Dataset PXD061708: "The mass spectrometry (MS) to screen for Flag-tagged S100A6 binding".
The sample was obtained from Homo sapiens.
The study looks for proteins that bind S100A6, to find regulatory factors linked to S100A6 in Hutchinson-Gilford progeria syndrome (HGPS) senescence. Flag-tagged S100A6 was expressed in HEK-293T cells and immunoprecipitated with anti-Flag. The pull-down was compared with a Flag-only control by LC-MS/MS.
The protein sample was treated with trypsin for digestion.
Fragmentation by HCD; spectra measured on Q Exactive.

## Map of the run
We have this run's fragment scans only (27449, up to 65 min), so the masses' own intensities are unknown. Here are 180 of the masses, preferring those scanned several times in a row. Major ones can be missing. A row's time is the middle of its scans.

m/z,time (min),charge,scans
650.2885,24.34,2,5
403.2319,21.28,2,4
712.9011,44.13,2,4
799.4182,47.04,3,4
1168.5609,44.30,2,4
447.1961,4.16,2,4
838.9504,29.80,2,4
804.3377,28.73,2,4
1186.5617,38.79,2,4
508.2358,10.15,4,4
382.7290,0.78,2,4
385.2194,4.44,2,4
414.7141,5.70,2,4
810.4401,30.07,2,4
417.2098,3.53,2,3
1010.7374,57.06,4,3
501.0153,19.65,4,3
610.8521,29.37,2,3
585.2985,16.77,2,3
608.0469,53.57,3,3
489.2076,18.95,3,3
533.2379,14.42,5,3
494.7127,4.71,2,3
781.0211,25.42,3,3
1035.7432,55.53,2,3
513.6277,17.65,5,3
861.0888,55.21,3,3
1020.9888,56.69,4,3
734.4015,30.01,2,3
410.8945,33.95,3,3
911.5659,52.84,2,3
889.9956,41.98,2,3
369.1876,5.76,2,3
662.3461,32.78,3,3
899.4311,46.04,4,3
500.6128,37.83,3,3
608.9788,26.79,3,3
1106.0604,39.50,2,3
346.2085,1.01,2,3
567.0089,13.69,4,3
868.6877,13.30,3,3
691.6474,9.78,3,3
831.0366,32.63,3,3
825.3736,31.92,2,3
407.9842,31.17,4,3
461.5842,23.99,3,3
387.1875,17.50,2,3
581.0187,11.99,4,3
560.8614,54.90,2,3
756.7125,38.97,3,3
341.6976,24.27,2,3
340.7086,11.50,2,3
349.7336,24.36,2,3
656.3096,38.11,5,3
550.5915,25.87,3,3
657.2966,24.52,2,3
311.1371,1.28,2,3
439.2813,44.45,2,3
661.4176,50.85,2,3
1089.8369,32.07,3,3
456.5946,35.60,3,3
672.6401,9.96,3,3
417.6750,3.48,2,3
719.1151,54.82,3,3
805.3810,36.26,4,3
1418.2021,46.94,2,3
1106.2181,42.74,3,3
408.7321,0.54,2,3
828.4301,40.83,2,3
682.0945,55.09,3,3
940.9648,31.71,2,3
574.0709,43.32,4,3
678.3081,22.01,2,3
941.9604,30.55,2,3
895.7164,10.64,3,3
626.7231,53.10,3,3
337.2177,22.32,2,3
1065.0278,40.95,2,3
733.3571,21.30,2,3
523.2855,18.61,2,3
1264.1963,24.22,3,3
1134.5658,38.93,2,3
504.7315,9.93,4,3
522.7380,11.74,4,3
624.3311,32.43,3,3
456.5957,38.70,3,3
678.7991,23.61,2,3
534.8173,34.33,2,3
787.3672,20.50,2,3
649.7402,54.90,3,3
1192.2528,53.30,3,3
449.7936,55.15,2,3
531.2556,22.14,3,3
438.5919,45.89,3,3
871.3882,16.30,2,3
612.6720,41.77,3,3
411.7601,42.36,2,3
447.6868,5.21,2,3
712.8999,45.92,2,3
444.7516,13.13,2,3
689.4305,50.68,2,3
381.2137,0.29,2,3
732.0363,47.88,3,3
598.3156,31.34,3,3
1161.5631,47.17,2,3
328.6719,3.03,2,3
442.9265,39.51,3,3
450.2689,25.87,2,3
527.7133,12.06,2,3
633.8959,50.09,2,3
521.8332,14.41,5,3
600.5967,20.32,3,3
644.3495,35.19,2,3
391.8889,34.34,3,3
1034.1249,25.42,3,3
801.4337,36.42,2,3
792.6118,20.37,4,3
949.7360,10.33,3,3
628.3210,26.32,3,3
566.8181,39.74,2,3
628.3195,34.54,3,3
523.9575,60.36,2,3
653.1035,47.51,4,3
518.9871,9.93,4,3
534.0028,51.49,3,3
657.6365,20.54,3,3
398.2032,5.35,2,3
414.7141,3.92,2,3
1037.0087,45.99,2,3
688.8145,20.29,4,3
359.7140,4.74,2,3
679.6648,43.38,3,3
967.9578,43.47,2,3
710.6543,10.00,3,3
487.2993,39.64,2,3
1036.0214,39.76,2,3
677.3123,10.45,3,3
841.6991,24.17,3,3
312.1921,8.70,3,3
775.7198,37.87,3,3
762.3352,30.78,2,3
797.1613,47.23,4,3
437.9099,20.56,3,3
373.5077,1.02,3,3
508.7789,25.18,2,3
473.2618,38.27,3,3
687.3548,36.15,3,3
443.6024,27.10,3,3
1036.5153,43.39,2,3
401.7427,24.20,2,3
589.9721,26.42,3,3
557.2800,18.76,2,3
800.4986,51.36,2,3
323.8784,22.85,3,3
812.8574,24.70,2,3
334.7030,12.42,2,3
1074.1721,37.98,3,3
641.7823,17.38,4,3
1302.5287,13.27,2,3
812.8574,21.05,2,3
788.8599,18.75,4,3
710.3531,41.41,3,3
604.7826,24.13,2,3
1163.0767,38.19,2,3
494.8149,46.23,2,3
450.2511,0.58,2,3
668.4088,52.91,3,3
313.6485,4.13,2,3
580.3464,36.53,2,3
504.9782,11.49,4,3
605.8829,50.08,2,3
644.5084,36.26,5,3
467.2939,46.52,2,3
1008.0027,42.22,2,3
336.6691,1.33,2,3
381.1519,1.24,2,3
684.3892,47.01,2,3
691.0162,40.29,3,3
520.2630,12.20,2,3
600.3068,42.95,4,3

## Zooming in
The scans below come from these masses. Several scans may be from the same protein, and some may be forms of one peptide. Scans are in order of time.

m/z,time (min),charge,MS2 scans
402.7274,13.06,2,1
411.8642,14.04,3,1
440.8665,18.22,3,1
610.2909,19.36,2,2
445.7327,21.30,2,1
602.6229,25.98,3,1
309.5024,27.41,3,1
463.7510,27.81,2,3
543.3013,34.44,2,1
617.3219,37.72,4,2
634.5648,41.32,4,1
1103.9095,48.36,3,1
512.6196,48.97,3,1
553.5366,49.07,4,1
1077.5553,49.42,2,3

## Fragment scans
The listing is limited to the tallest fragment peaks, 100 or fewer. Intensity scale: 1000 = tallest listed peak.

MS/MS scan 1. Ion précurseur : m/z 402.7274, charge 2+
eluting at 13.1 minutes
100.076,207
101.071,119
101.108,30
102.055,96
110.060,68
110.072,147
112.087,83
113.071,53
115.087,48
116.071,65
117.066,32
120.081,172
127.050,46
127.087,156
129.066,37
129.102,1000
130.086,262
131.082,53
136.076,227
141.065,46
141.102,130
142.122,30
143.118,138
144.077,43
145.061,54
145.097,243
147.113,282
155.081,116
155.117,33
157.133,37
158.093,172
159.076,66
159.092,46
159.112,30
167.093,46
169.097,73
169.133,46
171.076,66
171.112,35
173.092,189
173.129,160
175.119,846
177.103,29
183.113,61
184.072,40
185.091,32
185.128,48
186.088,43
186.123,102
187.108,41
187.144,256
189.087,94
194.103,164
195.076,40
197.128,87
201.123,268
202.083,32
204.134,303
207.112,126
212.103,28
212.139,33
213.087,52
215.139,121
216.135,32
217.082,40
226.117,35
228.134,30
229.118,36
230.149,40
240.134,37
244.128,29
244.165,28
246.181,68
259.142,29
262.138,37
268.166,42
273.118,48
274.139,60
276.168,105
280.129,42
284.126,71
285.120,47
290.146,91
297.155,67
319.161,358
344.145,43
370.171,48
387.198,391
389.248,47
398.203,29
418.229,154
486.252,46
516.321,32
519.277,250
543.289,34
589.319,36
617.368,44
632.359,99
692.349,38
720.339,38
Best hit: ATLTVD[Carbamidomethyl]K, 0.70
Fragment matches: 101.108 (imm(K)), 129.102 (y1-H2O), 130.086 (y1-NH3), 145.097 (a2), 147.113 (y1), 155.081 (b2-H2O), 173.092 (b2), 268.166 (b3-H2O), 319.161 (y2), 418.229 (y3), 519.277 (y4), 632.359 (y5)

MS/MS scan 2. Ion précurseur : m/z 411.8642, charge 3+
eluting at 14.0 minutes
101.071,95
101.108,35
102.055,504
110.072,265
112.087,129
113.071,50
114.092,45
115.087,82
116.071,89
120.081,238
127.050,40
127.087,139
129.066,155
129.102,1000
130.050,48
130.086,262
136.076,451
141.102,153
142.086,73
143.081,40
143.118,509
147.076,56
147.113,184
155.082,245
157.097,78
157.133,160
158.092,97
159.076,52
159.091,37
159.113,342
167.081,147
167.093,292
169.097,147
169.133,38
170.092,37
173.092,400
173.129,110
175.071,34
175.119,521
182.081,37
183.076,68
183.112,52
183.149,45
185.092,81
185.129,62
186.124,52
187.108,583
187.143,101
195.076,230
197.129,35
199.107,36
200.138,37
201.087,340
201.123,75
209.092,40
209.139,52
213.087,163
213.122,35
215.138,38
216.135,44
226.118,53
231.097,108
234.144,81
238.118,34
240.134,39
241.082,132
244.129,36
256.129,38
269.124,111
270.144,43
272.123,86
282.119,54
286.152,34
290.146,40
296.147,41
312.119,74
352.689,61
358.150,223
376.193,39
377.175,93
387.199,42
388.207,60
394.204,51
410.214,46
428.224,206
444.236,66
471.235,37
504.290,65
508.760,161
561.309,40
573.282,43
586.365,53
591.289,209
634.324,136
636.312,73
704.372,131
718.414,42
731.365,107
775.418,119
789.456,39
Best hit: EEAEALYH[Carbamidomethyl]SK, 0.90
From: Keratin, type II cytoskeletal 2 epidermal (KRT2, P35908) (or a close relative)
Fragment matches: 101.108 (imm(K)), 102.055 (a1), 110.072 (imm(H)), 129.102 (y1-H2O), 130.086 (y1-NH3), 136.076 (imm(Y)), 147.113 (y1), 216.135 (y2-H2O), 231.097 (a2), 234.144 (y2), 241.082 (b2-H2O), 272.123 (internal-AEA), 296.147 (y4²⁺), 312.119 (b3-H2O), 352.689 (y5²⁺), 388.207 (y6²⁺), 410.214 (y3-H2O), 428.224 (y3), 471.235 (internal-LYH[Carbamidomethyl]), 573.282 (y4-H2O), 591.289 (y4), 704.372 (y5)

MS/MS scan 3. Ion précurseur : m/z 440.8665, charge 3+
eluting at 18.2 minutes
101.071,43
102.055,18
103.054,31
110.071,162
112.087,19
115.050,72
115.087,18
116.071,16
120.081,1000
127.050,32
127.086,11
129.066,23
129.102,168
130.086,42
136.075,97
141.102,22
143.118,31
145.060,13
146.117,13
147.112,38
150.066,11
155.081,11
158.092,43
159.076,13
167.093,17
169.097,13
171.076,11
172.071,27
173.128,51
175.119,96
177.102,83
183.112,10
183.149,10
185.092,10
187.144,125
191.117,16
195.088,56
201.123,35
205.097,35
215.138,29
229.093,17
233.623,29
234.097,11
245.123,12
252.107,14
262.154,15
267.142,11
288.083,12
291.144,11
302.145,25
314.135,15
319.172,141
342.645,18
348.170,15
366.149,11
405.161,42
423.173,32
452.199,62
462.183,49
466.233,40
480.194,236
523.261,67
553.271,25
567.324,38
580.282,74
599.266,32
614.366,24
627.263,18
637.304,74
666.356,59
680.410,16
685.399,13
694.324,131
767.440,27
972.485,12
Best hit: HGGGGGGFGGGGFGSR, 0.99
From: Keratin, type II cytoskeletal 2 epidermal (KRT2, P35908) (or a close relative)
Fragment matches: 110.071 (imm(H)), 112.087 (imm(R-NH3)), 115.050 (internal-GG), 120.081 (imm(F)), 127.050 (internal-GS-H2O), 145.060 (internal-GS), 158.092 (y1-NH3), 167.093 (a2), 172.071 (internal-GGG), 175.119 (y1), 177.102 (internal-GF-CO), 195.088 (b2), 205.097 (internal-GF), 229.093 (internal-GGGG), 233.623 (y4²⁺), 234.097 (b3-H2O), 245.123 (y2-NH3), 252.107 (b3), 262.154 (y2), 302.145 (y3-NH3), 314.135 (b8²⁺), 319.172 (y3), 342.645 (b9²⁺), 366.149 (b5), 405.161 (b6-H2O), 423.173 (b6), 452.199 (a7), 462.183 (b7-H2O), 480.194 (b7), 523.261 (y5), 580.282 (y6), 599.266 (a8), 627.263 (b8), 637.304 (y7), 694.324 (y8)

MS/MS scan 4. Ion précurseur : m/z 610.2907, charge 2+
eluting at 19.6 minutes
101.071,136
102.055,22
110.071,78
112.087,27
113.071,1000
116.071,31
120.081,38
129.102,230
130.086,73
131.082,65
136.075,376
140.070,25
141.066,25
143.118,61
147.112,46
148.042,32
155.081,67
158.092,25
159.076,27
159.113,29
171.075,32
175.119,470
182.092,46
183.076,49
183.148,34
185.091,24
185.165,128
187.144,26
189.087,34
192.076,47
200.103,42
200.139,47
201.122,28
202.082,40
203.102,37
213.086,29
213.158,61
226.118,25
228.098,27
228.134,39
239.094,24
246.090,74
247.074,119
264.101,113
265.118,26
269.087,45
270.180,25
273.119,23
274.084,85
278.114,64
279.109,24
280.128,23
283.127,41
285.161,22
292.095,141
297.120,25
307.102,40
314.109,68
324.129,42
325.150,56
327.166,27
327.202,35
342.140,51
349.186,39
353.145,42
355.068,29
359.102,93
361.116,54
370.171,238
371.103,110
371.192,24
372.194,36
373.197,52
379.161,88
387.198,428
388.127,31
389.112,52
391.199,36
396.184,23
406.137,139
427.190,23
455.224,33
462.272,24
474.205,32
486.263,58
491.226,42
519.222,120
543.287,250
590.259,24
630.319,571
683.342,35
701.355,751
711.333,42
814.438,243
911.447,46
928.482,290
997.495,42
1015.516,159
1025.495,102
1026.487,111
Best hit: [Carbamidomethyl]-M[Oxidation]SNLASGVPDR, 0.90
Fragment matches: 112.087 (imm(R-NH3)), 131.082 (internal-AS-CO), 141.066 (internal-AS-H2O), 158.092 (y1-NH3), 159.076 (internal-AS), 175.119 (y1), 185.091 (internal-PD-CO), 200.139 (internal-NL-CO), 202.082 (internal-SN), 213.086 (internal-PD), 228.098 (b2-CH4SO), 228.134 (internal-NL), 264.101 (a2), 273.119 (y2-NH3), 274.084 (b2-H2O), 292.095 (b2), 342.140 (b3-CH4SO), 370.171 (y3-NH3), 387.198 (y3), 388.127 (b3-H2O), 389.112 (b3-NH3), 406.137 (b3), 455.224 (b4-CH4SO), 486.263 (y4), 491.226 (a4), 519.222 (b4), 543.287 (y5), 590.259 (b5), 630.319 (y6), 683.342 (y7-H2O), 701.355 (y7), 814.438 (y8), 911.447 (y9-NH3), 928.482 (y9), 997.495 (y10-H2O), 1015.516 (y10)

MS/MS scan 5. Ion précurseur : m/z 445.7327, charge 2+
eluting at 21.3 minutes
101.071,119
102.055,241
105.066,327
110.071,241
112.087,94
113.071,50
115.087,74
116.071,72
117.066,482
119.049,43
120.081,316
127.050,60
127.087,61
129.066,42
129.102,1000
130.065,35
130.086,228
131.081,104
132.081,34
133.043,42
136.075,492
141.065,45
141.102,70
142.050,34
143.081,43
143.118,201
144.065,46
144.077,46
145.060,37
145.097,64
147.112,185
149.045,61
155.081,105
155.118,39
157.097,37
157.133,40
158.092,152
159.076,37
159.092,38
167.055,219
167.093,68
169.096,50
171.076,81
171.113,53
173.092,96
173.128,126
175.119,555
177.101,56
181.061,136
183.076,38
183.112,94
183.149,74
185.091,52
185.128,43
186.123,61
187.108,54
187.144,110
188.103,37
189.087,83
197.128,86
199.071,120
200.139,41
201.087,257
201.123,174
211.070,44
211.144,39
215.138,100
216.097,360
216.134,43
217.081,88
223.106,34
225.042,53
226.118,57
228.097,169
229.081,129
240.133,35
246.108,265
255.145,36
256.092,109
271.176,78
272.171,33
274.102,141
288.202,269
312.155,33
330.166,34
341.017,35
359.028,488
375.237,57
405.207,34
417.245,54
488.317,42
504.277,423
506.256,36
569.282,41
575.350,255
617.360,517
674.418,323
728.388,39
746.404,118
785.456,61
Best hit: [Carbamidomethyl]-SEISELR, 0.85
From: Keratin, type I cytoskeletal 14 (KRT14, P02533) (or a close relative)
Fragment matches: 102.055 (imm(E)), 112.087 (imm(R-NH3)), 117.066 (a1), 145.060 (b1), 158.092 (y1-NH3), 175.119 (y1), 246.108 (a2), 256.092 (b2-H2O), 271.176 (y2-NH3), 274.102 (b2), 288.202 (y2), 312.155 (internal-EIS-H2O), 330.166 (internal-EIS), 417.245 (y3), 504.277 (y4), 617.360 (y5), 728.388 (y6-H2O), 746.404 (y6)

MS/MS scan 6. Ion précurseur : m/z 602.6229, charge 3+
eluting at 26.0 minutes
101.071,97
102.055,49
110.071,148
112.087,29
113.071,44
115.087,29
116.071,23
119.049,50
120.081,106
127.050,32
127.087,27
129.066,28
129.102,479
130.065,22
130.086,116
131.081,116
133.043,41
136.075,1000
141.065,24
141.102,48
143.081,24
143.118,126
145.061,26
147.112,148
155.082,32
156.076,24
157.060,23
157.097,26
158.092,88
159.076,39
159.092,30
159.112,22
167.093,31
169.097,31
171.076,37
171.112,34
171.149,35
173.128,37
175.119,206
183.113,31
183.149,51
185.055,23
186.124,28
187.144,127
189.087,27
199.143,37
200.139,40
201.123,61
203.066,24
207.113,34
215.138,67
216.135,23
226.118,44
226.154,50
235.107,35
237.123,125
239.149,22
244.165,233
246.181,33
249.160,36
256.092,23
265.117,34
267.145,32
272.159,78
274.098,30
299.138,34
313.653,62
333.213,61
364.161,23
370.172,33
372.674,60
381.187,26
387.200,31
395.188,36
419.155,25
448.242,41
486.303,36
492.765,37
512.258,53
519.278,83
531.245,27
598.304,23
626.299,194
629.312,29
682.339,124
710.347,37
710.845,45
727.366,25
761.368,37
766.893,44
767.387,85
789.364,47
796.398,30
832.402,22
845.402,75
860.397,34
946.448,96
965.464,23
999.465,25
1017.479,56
Best hit: VSAISSNGGSTYYADSVK, 0.90
From: Immunoglobulin heavy variable 3-64D (IGHV3-64D, A0A0J9YX35) (or a close relative)
Fragment matches: 129.102 (y1-H2O), 130.086 (y1-NH3), 136.075 (imm(Y)), 147.112 (y1), 159.112 (a2), 169.097 (b2-H2O), 246.181 (y2), 272.159 (internal-SAI), 333.213 (y3), 448.242 (y4), 519.278 (y5), 682.339 (y6), 845.402 (y7), 946.448 (y8)

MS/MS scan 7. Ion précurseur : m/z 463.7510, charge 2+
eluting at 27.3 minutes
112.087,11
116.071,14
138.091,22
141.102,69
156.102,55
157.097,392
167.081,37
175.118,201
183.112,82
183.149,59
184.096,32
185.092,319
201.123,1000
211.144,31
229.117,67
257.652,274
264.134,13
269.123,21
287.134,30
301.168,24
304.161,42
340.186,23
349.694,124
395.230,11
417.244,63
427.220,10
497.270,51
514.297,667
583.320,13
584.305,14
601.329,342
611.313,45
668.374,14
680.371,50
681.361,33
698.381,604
Best hit: DLPSPIER, 0.99
Fragment matches: 112.087 (imm(R-NH3)), 157.097 (internal-PS-CO), 167.081 (internal-PS-H2O), 175.118 (y1), 183.149 (internal-LP-CO), 185.092 (internal-PS), 201.123 (a2), 211.144 (internal-LP), 229.117 (b2), 257.652 (y4²⁺), 287.134 (y2-NH3), 301.168 (y5²⁺), 304.161 (y2), 340.186 (internal-PIE), 349.694 (y6²⁺), 395.230 (internal-LPSP), 417.244 (y3), 427.220 (internal-SPIE), 497.270 (y4-NH3), 514.297 (y4), 583.320 (y5-H2O), 584.305 (y5-NH3), 601.329 (y5), 680.371 (y6-H2O), 681.361 (y6-NH3), 698.381 (y6)

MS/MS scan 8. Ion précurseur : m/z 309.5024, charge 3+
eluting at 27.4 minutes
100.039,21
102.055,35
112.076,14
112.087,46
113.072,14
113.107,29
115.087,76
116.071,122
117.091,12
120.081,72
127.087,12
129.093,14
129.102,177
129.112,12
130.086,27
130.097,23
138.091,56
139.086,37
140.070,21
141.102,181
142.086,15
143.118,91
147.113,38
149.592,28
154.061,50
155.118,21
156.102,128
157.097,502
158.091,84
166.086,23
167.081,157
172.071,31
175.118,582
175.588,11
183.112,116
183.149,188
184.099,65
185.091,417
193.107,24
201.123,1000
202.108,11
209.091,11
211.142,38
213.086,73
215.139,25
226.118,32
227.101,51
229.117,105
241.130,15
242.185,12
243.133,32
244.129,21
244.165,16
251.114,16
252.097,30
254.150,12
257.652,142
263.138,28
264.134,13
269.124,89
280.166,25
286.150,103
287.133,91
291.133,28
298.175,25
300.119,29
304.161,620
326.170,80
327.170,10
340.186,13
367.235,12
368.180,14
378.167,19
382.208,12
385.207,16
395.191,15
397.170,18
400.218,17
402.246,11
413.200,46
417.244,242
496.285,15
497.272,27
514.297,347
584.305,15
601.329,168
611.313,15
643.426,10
Same neutral mass as scan 7, at another charge and at about the same time. Shared peaks include that scan's b2, y1, y2, y3, y4, y4²⁺ and y5.
Best hit: DLPSPIER, 0.99
Fragment matches: 102.055 (imm(E)), 112.087 (imm(R-NH3)), 129.112 (imm(R)), 157.097 (internal-PS-CO), 158.091 (y1-NH3), 167.081 (internal-PS-H2O), 175.118 (y1), 183.149 (internal-LP-CO), 185.091 (internal-PS), 201.123 (a2), 211.142 (internal-LP), 215.139 (internal-IE-CO), 229.117 (b2), 243.133 (internal-IE), 257.652 (y4²⁺), 286.150 (y2-H2O), 287.133 (y2-NH3), 298.175 (a3), 304.161 (y2), 326.170 (b3), 340.186 (internal-PIE), 385.207 (a4), 395.191 (b4-H2O), 400.218 (y3-NH3), 413.200 (b4), 417.244 (y3), 496.285 (y4-H2O), 497.272 (y4-NH3), 514.297 (y4), 584.305 (y5-NH3), 601.329 (y5)

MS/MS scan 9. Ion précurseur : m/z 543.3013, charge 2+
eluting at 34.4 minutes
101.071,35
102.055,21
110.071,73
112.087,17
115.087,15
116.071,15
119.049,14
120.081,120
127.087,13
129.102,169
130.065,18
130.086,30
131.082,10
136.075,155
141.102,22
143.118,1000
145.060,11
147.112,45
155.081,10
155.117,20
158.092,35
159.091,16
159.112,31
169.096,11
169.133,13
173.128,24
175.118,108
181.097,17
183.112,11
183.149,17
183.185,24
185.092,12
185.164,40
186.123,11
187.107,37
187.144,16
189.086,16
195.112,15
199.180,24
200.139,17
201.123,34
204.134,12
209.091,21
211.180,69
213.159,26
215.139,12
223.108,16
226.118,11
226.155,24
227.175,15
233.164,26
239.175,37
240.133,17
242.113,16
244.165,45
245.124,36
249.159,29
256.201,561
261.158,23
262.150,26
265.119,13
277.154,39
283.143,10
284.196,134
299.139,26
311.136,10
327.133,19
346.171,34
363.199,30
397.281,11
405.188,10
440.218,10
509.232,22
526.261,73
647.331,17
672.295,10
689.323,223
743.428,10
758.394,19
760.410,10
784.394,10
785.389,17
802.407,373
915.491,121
Best hit: [Carbamidomethyl]-LLIYYTSR, 0.85
Fragment matches: 112.087 (imm(R-NH3)), 136.075 (imm(Y)), 143.118 (a1), 158.092 (y1-NH3), 175.118 (y1), 189.086 (internal-TS), 199.180 (internal-LI-CO), 227.175 (internal-LI), 245.124 (y2-NH3), 249.159 (internal-IY-CO), 256.201 (a2), 262.150 (y2), 265.119 (internal-YT), 277.154 (internal-IY), 284.196 (b2), 299.139 (internal-YY-CO), 327.133 (internal-YY), 346.171 (y3-NH3), 363.199 (y3), 397.281 (b3), 440.218 (internal-IYY), 509.232 (y4-NH3), 526.261 (y4), 672.295 (y5-NH3), 689.323 (y5), 784.394 (y6-H2O), 802.407 (y6), 915.491 (y7)

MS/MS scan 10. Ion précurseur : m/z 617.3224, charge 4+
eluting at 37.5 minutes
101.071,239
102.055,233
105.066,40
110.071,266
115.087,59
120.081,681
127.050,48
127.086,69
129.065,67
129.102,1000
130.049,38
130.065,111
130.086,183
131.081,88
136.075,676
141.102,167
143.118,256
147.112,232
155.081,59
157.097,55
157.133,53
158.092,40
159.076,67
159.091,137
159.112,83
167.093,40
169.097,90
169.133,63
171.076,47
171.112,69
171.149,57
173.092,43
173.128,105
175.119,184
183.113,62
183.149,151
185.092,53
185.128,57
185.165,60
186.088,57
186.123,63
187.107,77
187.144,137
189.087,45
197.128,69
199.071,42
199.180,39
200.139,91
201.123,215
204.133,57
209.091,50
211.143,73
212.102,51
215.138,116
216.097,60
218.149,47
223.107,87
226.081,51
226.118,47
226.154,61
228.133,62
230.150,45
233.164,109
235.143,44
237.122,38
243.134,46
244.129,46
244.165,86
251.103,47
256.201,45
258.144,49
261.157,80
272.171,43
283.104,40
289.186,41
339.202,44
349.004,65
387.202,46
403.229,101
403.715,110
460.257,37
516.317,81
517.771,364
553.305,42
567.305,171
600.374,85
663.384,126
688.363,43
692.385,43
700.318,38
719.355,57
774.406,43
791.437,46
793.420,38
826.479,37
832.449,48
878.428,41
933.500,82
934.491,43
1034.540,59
Best hit: VRLGEHNIDVLEGNEQFINAAK, 0.95
From: Trypsin (P00761, Sus scrofa), a common contaminant
Fragment matches: 101.071 (imm(Q)), 102.055 (imm(E)), 110.071 (imm(H)), 120.081 (b2-NH3²⁺), 129.102 (y1-H2O), 130.086 (y1-NH3), 147.112 (y1), 200.139 (y2-H2O), 201.123 (y2-NH3), 218.149 (y2), 289.186 (y3), 403.229 (y4), 403.715 (b7²⁺), 460.257 (b8²⁺), 516.317 (y5), 517.771 (b9²⁺), 567.305 (b10²⁺), 663.384 (y6), 688.363 (b12²⁺), 692.385 (b6), 774.406 (y7-NH3), 791.437 (y7), 1034.540 (b9)

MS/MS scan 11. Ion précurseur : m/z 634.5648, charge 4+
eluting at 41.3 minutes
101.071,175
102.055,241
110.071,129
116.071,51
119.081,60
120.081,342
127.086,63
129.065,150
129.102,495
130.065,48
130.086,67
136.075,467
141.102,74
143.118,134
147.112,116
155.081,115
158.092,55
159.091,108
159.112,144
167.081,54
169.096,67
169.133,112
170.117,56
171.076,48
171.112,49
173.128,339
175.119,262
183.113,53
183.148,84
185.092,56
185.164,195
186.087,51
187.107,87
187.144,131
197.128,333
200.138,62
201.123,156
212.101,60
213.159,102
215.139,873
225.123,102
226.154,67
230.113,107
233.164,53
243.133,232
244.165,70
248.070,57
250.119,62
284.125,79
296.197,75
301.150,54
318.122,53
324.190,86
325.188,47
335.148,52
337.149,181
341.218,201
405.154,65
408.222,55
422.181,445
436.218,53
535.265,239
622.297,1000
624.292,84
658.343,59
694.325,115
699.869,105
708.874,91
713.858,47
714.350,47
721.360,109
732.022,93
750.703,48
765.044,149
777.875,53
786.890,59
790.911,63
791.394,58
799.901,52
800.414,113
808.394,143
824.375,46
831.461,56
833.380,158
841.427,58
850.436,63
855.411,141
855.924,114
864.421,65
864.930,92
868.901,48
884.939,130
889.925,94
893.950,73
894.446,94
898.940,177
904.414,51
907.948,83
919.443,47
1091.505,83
Best hit: DIVM[Oxidation]TQTAPSALVTPGESVSISC[Carbamidomethyl]R, 0.90
Fragment matches: 101.071 (imm(Q)), 102.055 (imm(E)), 158.092 (y1-NH3), 175.119 (y1), 201.123 (a2), 284.125 (internal-PGE), 301.150 (internal-QTA), 318.122 (y2-NH3), 335.148 (y2), 405.154 (y3-NH3), 422.181 (y3), 535.265 (y4), 622.297 (y5), 721.360 (y6), 808.394 (y7), 907.948 (y18-NH3²⁺), 1091.505 (y10)

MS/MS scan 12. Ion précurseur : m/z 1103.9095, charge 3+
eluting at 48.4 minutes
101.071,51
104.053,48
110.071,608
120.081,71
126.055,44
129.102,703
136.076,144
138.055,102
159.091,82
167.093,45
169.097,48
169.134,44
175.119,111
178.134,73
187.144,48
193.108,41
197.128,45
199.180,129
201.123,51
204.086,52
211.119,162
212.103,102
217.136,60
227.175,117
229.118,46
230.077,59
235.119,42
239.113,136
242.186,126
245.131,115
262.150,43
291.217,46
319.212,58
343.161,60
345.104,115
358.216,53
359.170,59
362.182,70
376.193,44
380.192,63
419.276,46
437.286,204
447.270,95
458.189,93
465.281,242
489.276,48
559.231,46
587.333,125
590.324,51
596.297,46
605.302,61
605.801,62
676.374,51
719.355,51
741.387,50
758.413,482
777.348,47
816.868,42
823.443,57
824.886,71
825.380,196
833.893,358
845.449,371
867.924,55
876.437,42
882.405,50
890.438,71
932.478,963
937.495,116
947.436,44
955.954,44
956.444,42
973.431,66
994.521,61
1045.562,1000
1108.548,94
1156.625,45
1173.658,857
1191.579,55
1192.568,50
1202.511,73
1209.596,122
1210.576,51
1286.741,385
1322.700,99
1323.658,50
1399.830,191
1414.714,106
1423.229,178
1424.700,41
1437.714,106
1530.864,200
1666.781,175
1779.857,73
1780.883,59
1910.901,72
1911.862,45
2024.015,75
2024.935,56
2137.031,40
Best hit: IITHPNFNGNTLDNDIMLIKLSSPATLNSR, 0.99
From: Trypsin (P00761, Sus scrofa), a common contaminant
Fragment matches: 104.053 (imm(M)), 110.071 (imm(H)), 120.081 (imm(F)), 169.097 (internal-PA), 175.119 (y1), 199.180 (a2), 201.123 (internal-LS), 211.119 (internal-TH-CO), 212.103 (internal-PN), 217.136 (internal-IM-CO), 227.175 (b2), 229.118 (internal-LD), 230.077 (internal-DN), 235.119 (internal-HP), 239.113 (internal-TH), 242.186 (internal-IK), 245.131 (internal-IM), 262.150 (y2), 343.161 (internal-LDN), 345.104 (internal-DND), 358.216 (internal-IML), 359.170 (y3-NH3), 376.193 (y3), 437.286 (a4), 447.270 (b4-H2O), 458.189 (internal-LDND), 465.281 (b4), 489.276 (y4), 587.333 (y11²⁺), 590.324 (y5), 596.297 (b11-H2O²⁺), 605.302 (b11²⁺), 605.801 (b11²⁺ isotope), 676.374 (b6), 719.355 (b13²⁺), 741.387 (y7-NH3), 758.413 (y7), 823.443 (b7), 824.886 (b15-H2O²⁺), 825.380 (b15-NH3²⁺), 833.893 (b15²⁺), 845.449 (y8), 890.438 (b16²⁺), 932.478 (y9), 937.495 (b8), 947.436 (b17-NH3²⁺), 955.954 (b17²⁺), 1045.562 (y10), 1108.548 (b10), 1156.625 (y11-NH3), 1173.658 (y11), 1191.579 (b11-H2O), 1192.568 (b11-NH3), 1209.596 (b11), 1286.741 (y12), 1399.830 (y13), 1414.714 (y26-NH3²⁺), 1423.229 (y26²⁺), 1437.714 (b13), 1530.864 (y14), 1666.781 (b15), 1779.857 (b16), 1910.901 (b17)

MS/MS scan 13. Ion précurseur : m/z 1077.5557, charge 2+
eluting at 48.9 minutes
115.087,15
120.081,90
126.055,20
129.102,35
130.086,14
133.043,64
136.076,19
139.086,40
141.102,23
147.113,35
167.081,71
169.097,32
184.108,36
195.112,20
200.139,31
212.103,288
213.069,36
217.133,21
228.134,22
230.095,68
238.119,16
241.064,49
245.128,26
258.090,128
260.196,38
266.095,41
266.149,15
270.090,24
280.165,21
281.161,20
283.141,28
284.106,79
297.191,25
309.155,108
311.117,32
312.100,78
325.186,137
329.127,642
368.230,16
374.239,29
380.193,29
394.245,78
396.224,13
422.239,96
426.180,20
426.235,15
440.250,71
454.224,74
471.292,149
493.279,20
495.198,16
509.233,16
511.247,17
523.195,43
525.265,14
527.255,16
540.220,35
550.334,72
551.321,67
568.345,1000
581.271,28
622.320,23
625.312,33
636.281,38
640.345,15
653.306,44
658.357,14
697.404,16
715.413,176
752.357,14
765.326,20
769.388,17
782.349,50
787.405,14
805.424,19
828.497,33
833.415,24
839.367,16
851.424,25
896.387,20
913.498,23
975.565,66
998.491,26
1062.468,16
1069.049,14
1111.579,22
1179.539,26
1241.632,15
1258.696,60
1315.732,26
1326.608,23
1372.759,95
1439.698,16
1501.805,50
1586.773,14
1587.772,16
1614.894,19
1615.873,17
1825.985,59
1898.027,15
Best hit: C[Carbamidomethyl]PAPNLEGGPSVFIFPPNIK, 0.99
Fragment matches: 120.081 (imm(F)), 129.102 (y1-H2O), 130.086 (y1-NH3), 133.043 (a1), 141.102 (internal-PA-CO), 147.113 (y1), 169.097 (internal-PA), 184.108 (internal-PN-CO), 195.112 (internal-PP), 200.139 (internal-NL-CO), 212.103 (internal-PN), 217.133 (internal-FP-CO), 228.134 (internal-NL), 230.095 (a2), 245.128 (internal-FP), 258.090 (b2), 260.196 (y2), 266.149 (internal-PAP), 283.141 (internal-APN), 309.155 (internal-PPN), 311.117 (b3-H2O), 325.186 (internal-PNL), 329.127 (b3), 374.239 (y3), 380.193 (internal-PAPN), 396.224 (internal-APNL), 422.239 (internal-PPNI), 426.180 (b4), 471.292 (y4), 493.279 (internal-PAPNL), 511.247 (internal-PNLEG), 523.195 (b5-NH3), 540.220 (b5), 551.321 (y5-NH3), 568.345 (y5), 622.320 (internal-PAPNLE), 625.312 (a6), 636.281 (b6-NH3), 653.306 (b6), 715.413 (y6), 765.326 (b7-NH3), 782.349 (b7), 828.497 (y7), 839.367 (b8), 896.387 (b9), 913.498 (y17²⁺), 975.565 (y8), 1062.468 (b11-H2O), 1069.049 (prec-NH3²⁺), 1179.539 (b12), 1315.732 (y12), 1326.608 (b13), 1372.759 (y13), 1439.698 (b14), 1501.805 (y14), 1586.773 (b15), 1587.772 (b15 isotope), 1614.894 (y15), 1825.985 (y17)

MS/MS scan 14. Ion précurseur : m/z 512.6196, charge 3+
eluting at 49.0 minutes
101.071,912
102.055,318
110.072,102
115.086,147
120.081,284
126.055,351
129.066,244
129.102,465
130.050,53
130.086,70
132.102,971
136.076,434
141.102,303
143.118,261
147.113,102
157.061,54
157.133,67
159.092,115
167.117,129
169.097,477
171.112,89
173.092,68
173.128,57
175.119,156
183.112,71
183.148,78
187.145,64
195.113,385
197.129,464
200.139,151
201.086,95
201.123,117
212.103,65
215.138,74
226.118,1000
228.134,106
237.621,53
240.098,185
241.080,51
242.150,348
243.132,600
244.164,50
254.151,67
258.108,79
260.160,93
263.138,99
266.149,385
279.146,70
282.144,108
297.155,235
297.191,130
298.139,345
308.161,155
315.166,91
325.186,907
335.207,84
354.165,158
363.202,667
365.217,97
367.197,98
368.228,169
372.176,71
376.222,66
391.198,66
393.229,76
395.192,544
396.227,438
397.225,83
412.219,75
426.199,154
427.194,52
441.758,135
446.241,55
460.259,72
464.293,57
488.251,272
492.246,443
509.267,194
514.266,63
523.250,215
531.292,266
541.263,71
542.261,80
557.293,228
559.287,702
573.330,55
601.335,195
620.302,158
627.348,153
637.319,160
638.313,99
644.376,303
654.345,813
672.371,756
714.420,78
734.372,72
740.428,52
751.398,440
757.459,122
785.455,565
Best hit: APQVYILPPPAEQL, 0.99
Fragment matches: 101.071 (imm(Q)), 102.055 (imm(E)), 132.102 (y1), 136.076 (imm(Y)), 141.102 (a2), 169.097 (b2), 242.150 (y2-H2O), 243.132 (y2-NH3), 260.160 (y2), 266.149 (internal-PPA), 279.146 (b3-H2O), 297.155 (b3), 298.139 (internal-PAE), 325.186 (internal-PQV), 363.202 (internal-PPPA), 368.228 (a4), 372.176 (y3-NH3), 376.222 (internal-VYI), 391.198 (internal-QVY), 395.192 (internal-PPAE), 396.227 (b4), 426.199 (internal-PAEQ), 488.251 (internal-PQVY), 492.246 (internal-PPPAE), 523.250 (internal-PPAEQ), 531.292 (a5), 542.261 (b5-NH3), 557.293 (y5), 559.287 (b5), 601.335 (internal-PQVYI), 620.302 (internal-PPPAEQ), 637.319 (y6-NH3), 644.376 (a6), 654.345 (y6), 672.371 (b6), 714.420 (internal-PQVYIL), 734.372 (y7-NH3), 751.398 (y7), 757.459 (a7), 785.455 (b7)

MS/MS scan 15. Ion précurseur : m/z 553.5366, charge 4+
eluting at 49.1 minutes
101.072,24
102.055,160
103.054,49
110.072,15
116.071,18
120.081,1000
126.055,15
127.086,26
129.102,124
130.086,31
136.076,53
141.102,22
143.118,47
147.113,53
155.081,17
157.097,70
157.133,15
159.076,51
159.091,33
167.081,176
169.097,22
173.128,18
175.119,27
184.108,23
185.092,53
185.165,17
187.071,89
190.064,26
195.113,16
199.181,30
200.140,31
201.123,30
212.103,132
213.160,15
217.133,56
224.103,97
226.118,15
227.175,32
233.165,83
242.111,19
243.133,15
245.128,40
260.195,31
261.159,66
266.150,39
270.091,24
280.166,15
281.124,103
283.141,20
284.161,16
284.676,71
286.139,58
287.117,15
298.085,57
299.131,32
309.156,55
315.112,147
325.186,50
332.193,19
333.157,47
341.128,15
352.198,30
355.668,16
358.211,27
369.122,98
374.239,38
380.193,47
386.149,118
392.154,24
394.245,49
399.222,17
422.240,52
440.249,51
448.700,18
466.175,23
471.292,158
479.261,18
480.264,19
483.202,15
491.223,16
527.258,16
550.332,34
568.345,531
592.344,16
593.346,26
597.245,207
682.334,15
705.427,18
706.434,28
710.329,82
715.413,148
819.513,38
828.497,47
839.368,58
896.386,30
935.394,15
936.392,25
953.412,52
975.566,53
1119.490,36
Best hit: [Carbamidomethyl]-C[Carbamidomethyl]PAPNLEGGPSVFIFPPNIK, 0.45
Fragment matches: 102.055 (imm(E)), 120.081 (imm(F)), 127.086 (internal-GP-CO), 129.102 (y1-H2O), 130.086 (y1-NH3), 141.102 (internal-PA-CO), 147.113 (y1), 155.081 (internal-GP), 157.097 (internal-PS-CO), 159.076 (internal-EG-CO), 167.081 (internal-PS-H2O), 169.097 (internal-PA), 184.108 (internal-PN-CO), 185.092 (internal-PS), 187.071 (internal-EG), 190.064 (a1), 195.113 (internal-PP), 212.103 (internal-PN), 217.133 (internal-FP-CO), 224.103 (internal-GPS-H2O), 233.165 (internal-FI-CO), 242.111 (internal-GPS), 243.133 (internal-LE), 245.128 (internal-FP), 260.195 (y2), 261.159 (internal-FI), 266.150 (internal-PAP), 283.141 (internal-APN), 284.161 (internal-PSV), 284.676 (y5²⁺), 287.117 (a2), 309.156 (internal-PPN), 315.112 (b2), 325.186 (internal-PNL), 358.211 (y6²⁺), 374.239 (y3), 380.193 (internal-PAPN), 386.149 (b3), 422.240 (internal-PPNI), 471.292 (y4), 483.202 (b4), 568.345 (y5), 597.245 (b5), 682.334 (a6), 710.329 (b6), 715.413 (y6), 828.497 (y7), 839.368 (b7), 896.386 (b8), 936.392 (b9-NH3), 953.412 (b9), 975.566 (y8), 1119.490 (b11-H2O)

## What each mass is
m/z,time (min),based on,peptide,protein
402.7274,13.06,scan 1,ATLTVD[Carbamidomethyl]K (uncertain),-
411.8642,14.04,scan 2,EEAEALYH[Carbamidomethyl]SK,KRT2 (or a close relative)
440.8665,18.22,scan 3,HGGGGGGFGGGGFGSR,KRT2 (or a close relative)
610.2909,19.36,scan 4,[Carbamidomethyl]-M[Oxidation]SNLASGVPDR,-
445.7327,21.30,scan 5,[Carbamidomethyl]-SEISELR,KRT14 (or a close relative)
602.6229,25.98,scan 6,VSAISSNGGSTYYADSVK,IGHV3-64D (or a close relative)
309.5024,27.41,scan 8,DLPSPIER,-
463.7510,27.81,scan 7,DLPSPIER,-
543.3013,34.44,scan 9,[Carbamidomethyl]-LLIYYTSR,-
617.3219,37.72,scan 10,VRLGEHNIDVLEGNEQFINAAK,"Trypsin (P00761) of Sus scrofa, a contaminant"
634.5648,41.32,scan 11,DIVM[Oxidation]TQTAPSALVTPGESVSISC[Carbamidomethyl]R,-
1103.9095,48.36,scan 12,IITHPNFNGNTLDNDIMLIKLSSPATLNSR,"Trypsin (P00761) of Sus scrofa, a contaminant"
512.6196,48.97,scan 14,APQVYILPPPAEQL,-
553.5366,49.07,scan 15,[Carbamidomethyl]-C[Carbamidomethyl]PAPNLEGGPSVFIFPPNIK (only a guess),-
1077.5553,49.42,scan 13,C[Carbamidomethyl]PAPNLEGGPSVFIFPPNIK,-

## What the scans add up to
- Scans 2 and 3: 2 peptides of Keratin, type II cytoskeletal 2 epidermal (KRT2, P35908). These scans cover residues 46-61 and 365-374 of its 639 residues.
- Scans 10 and 12: 2 peptides of Trypsin (P00761, Sus scrofa), a common contaminant. These scans cover residues 56-107 of its 231 residues.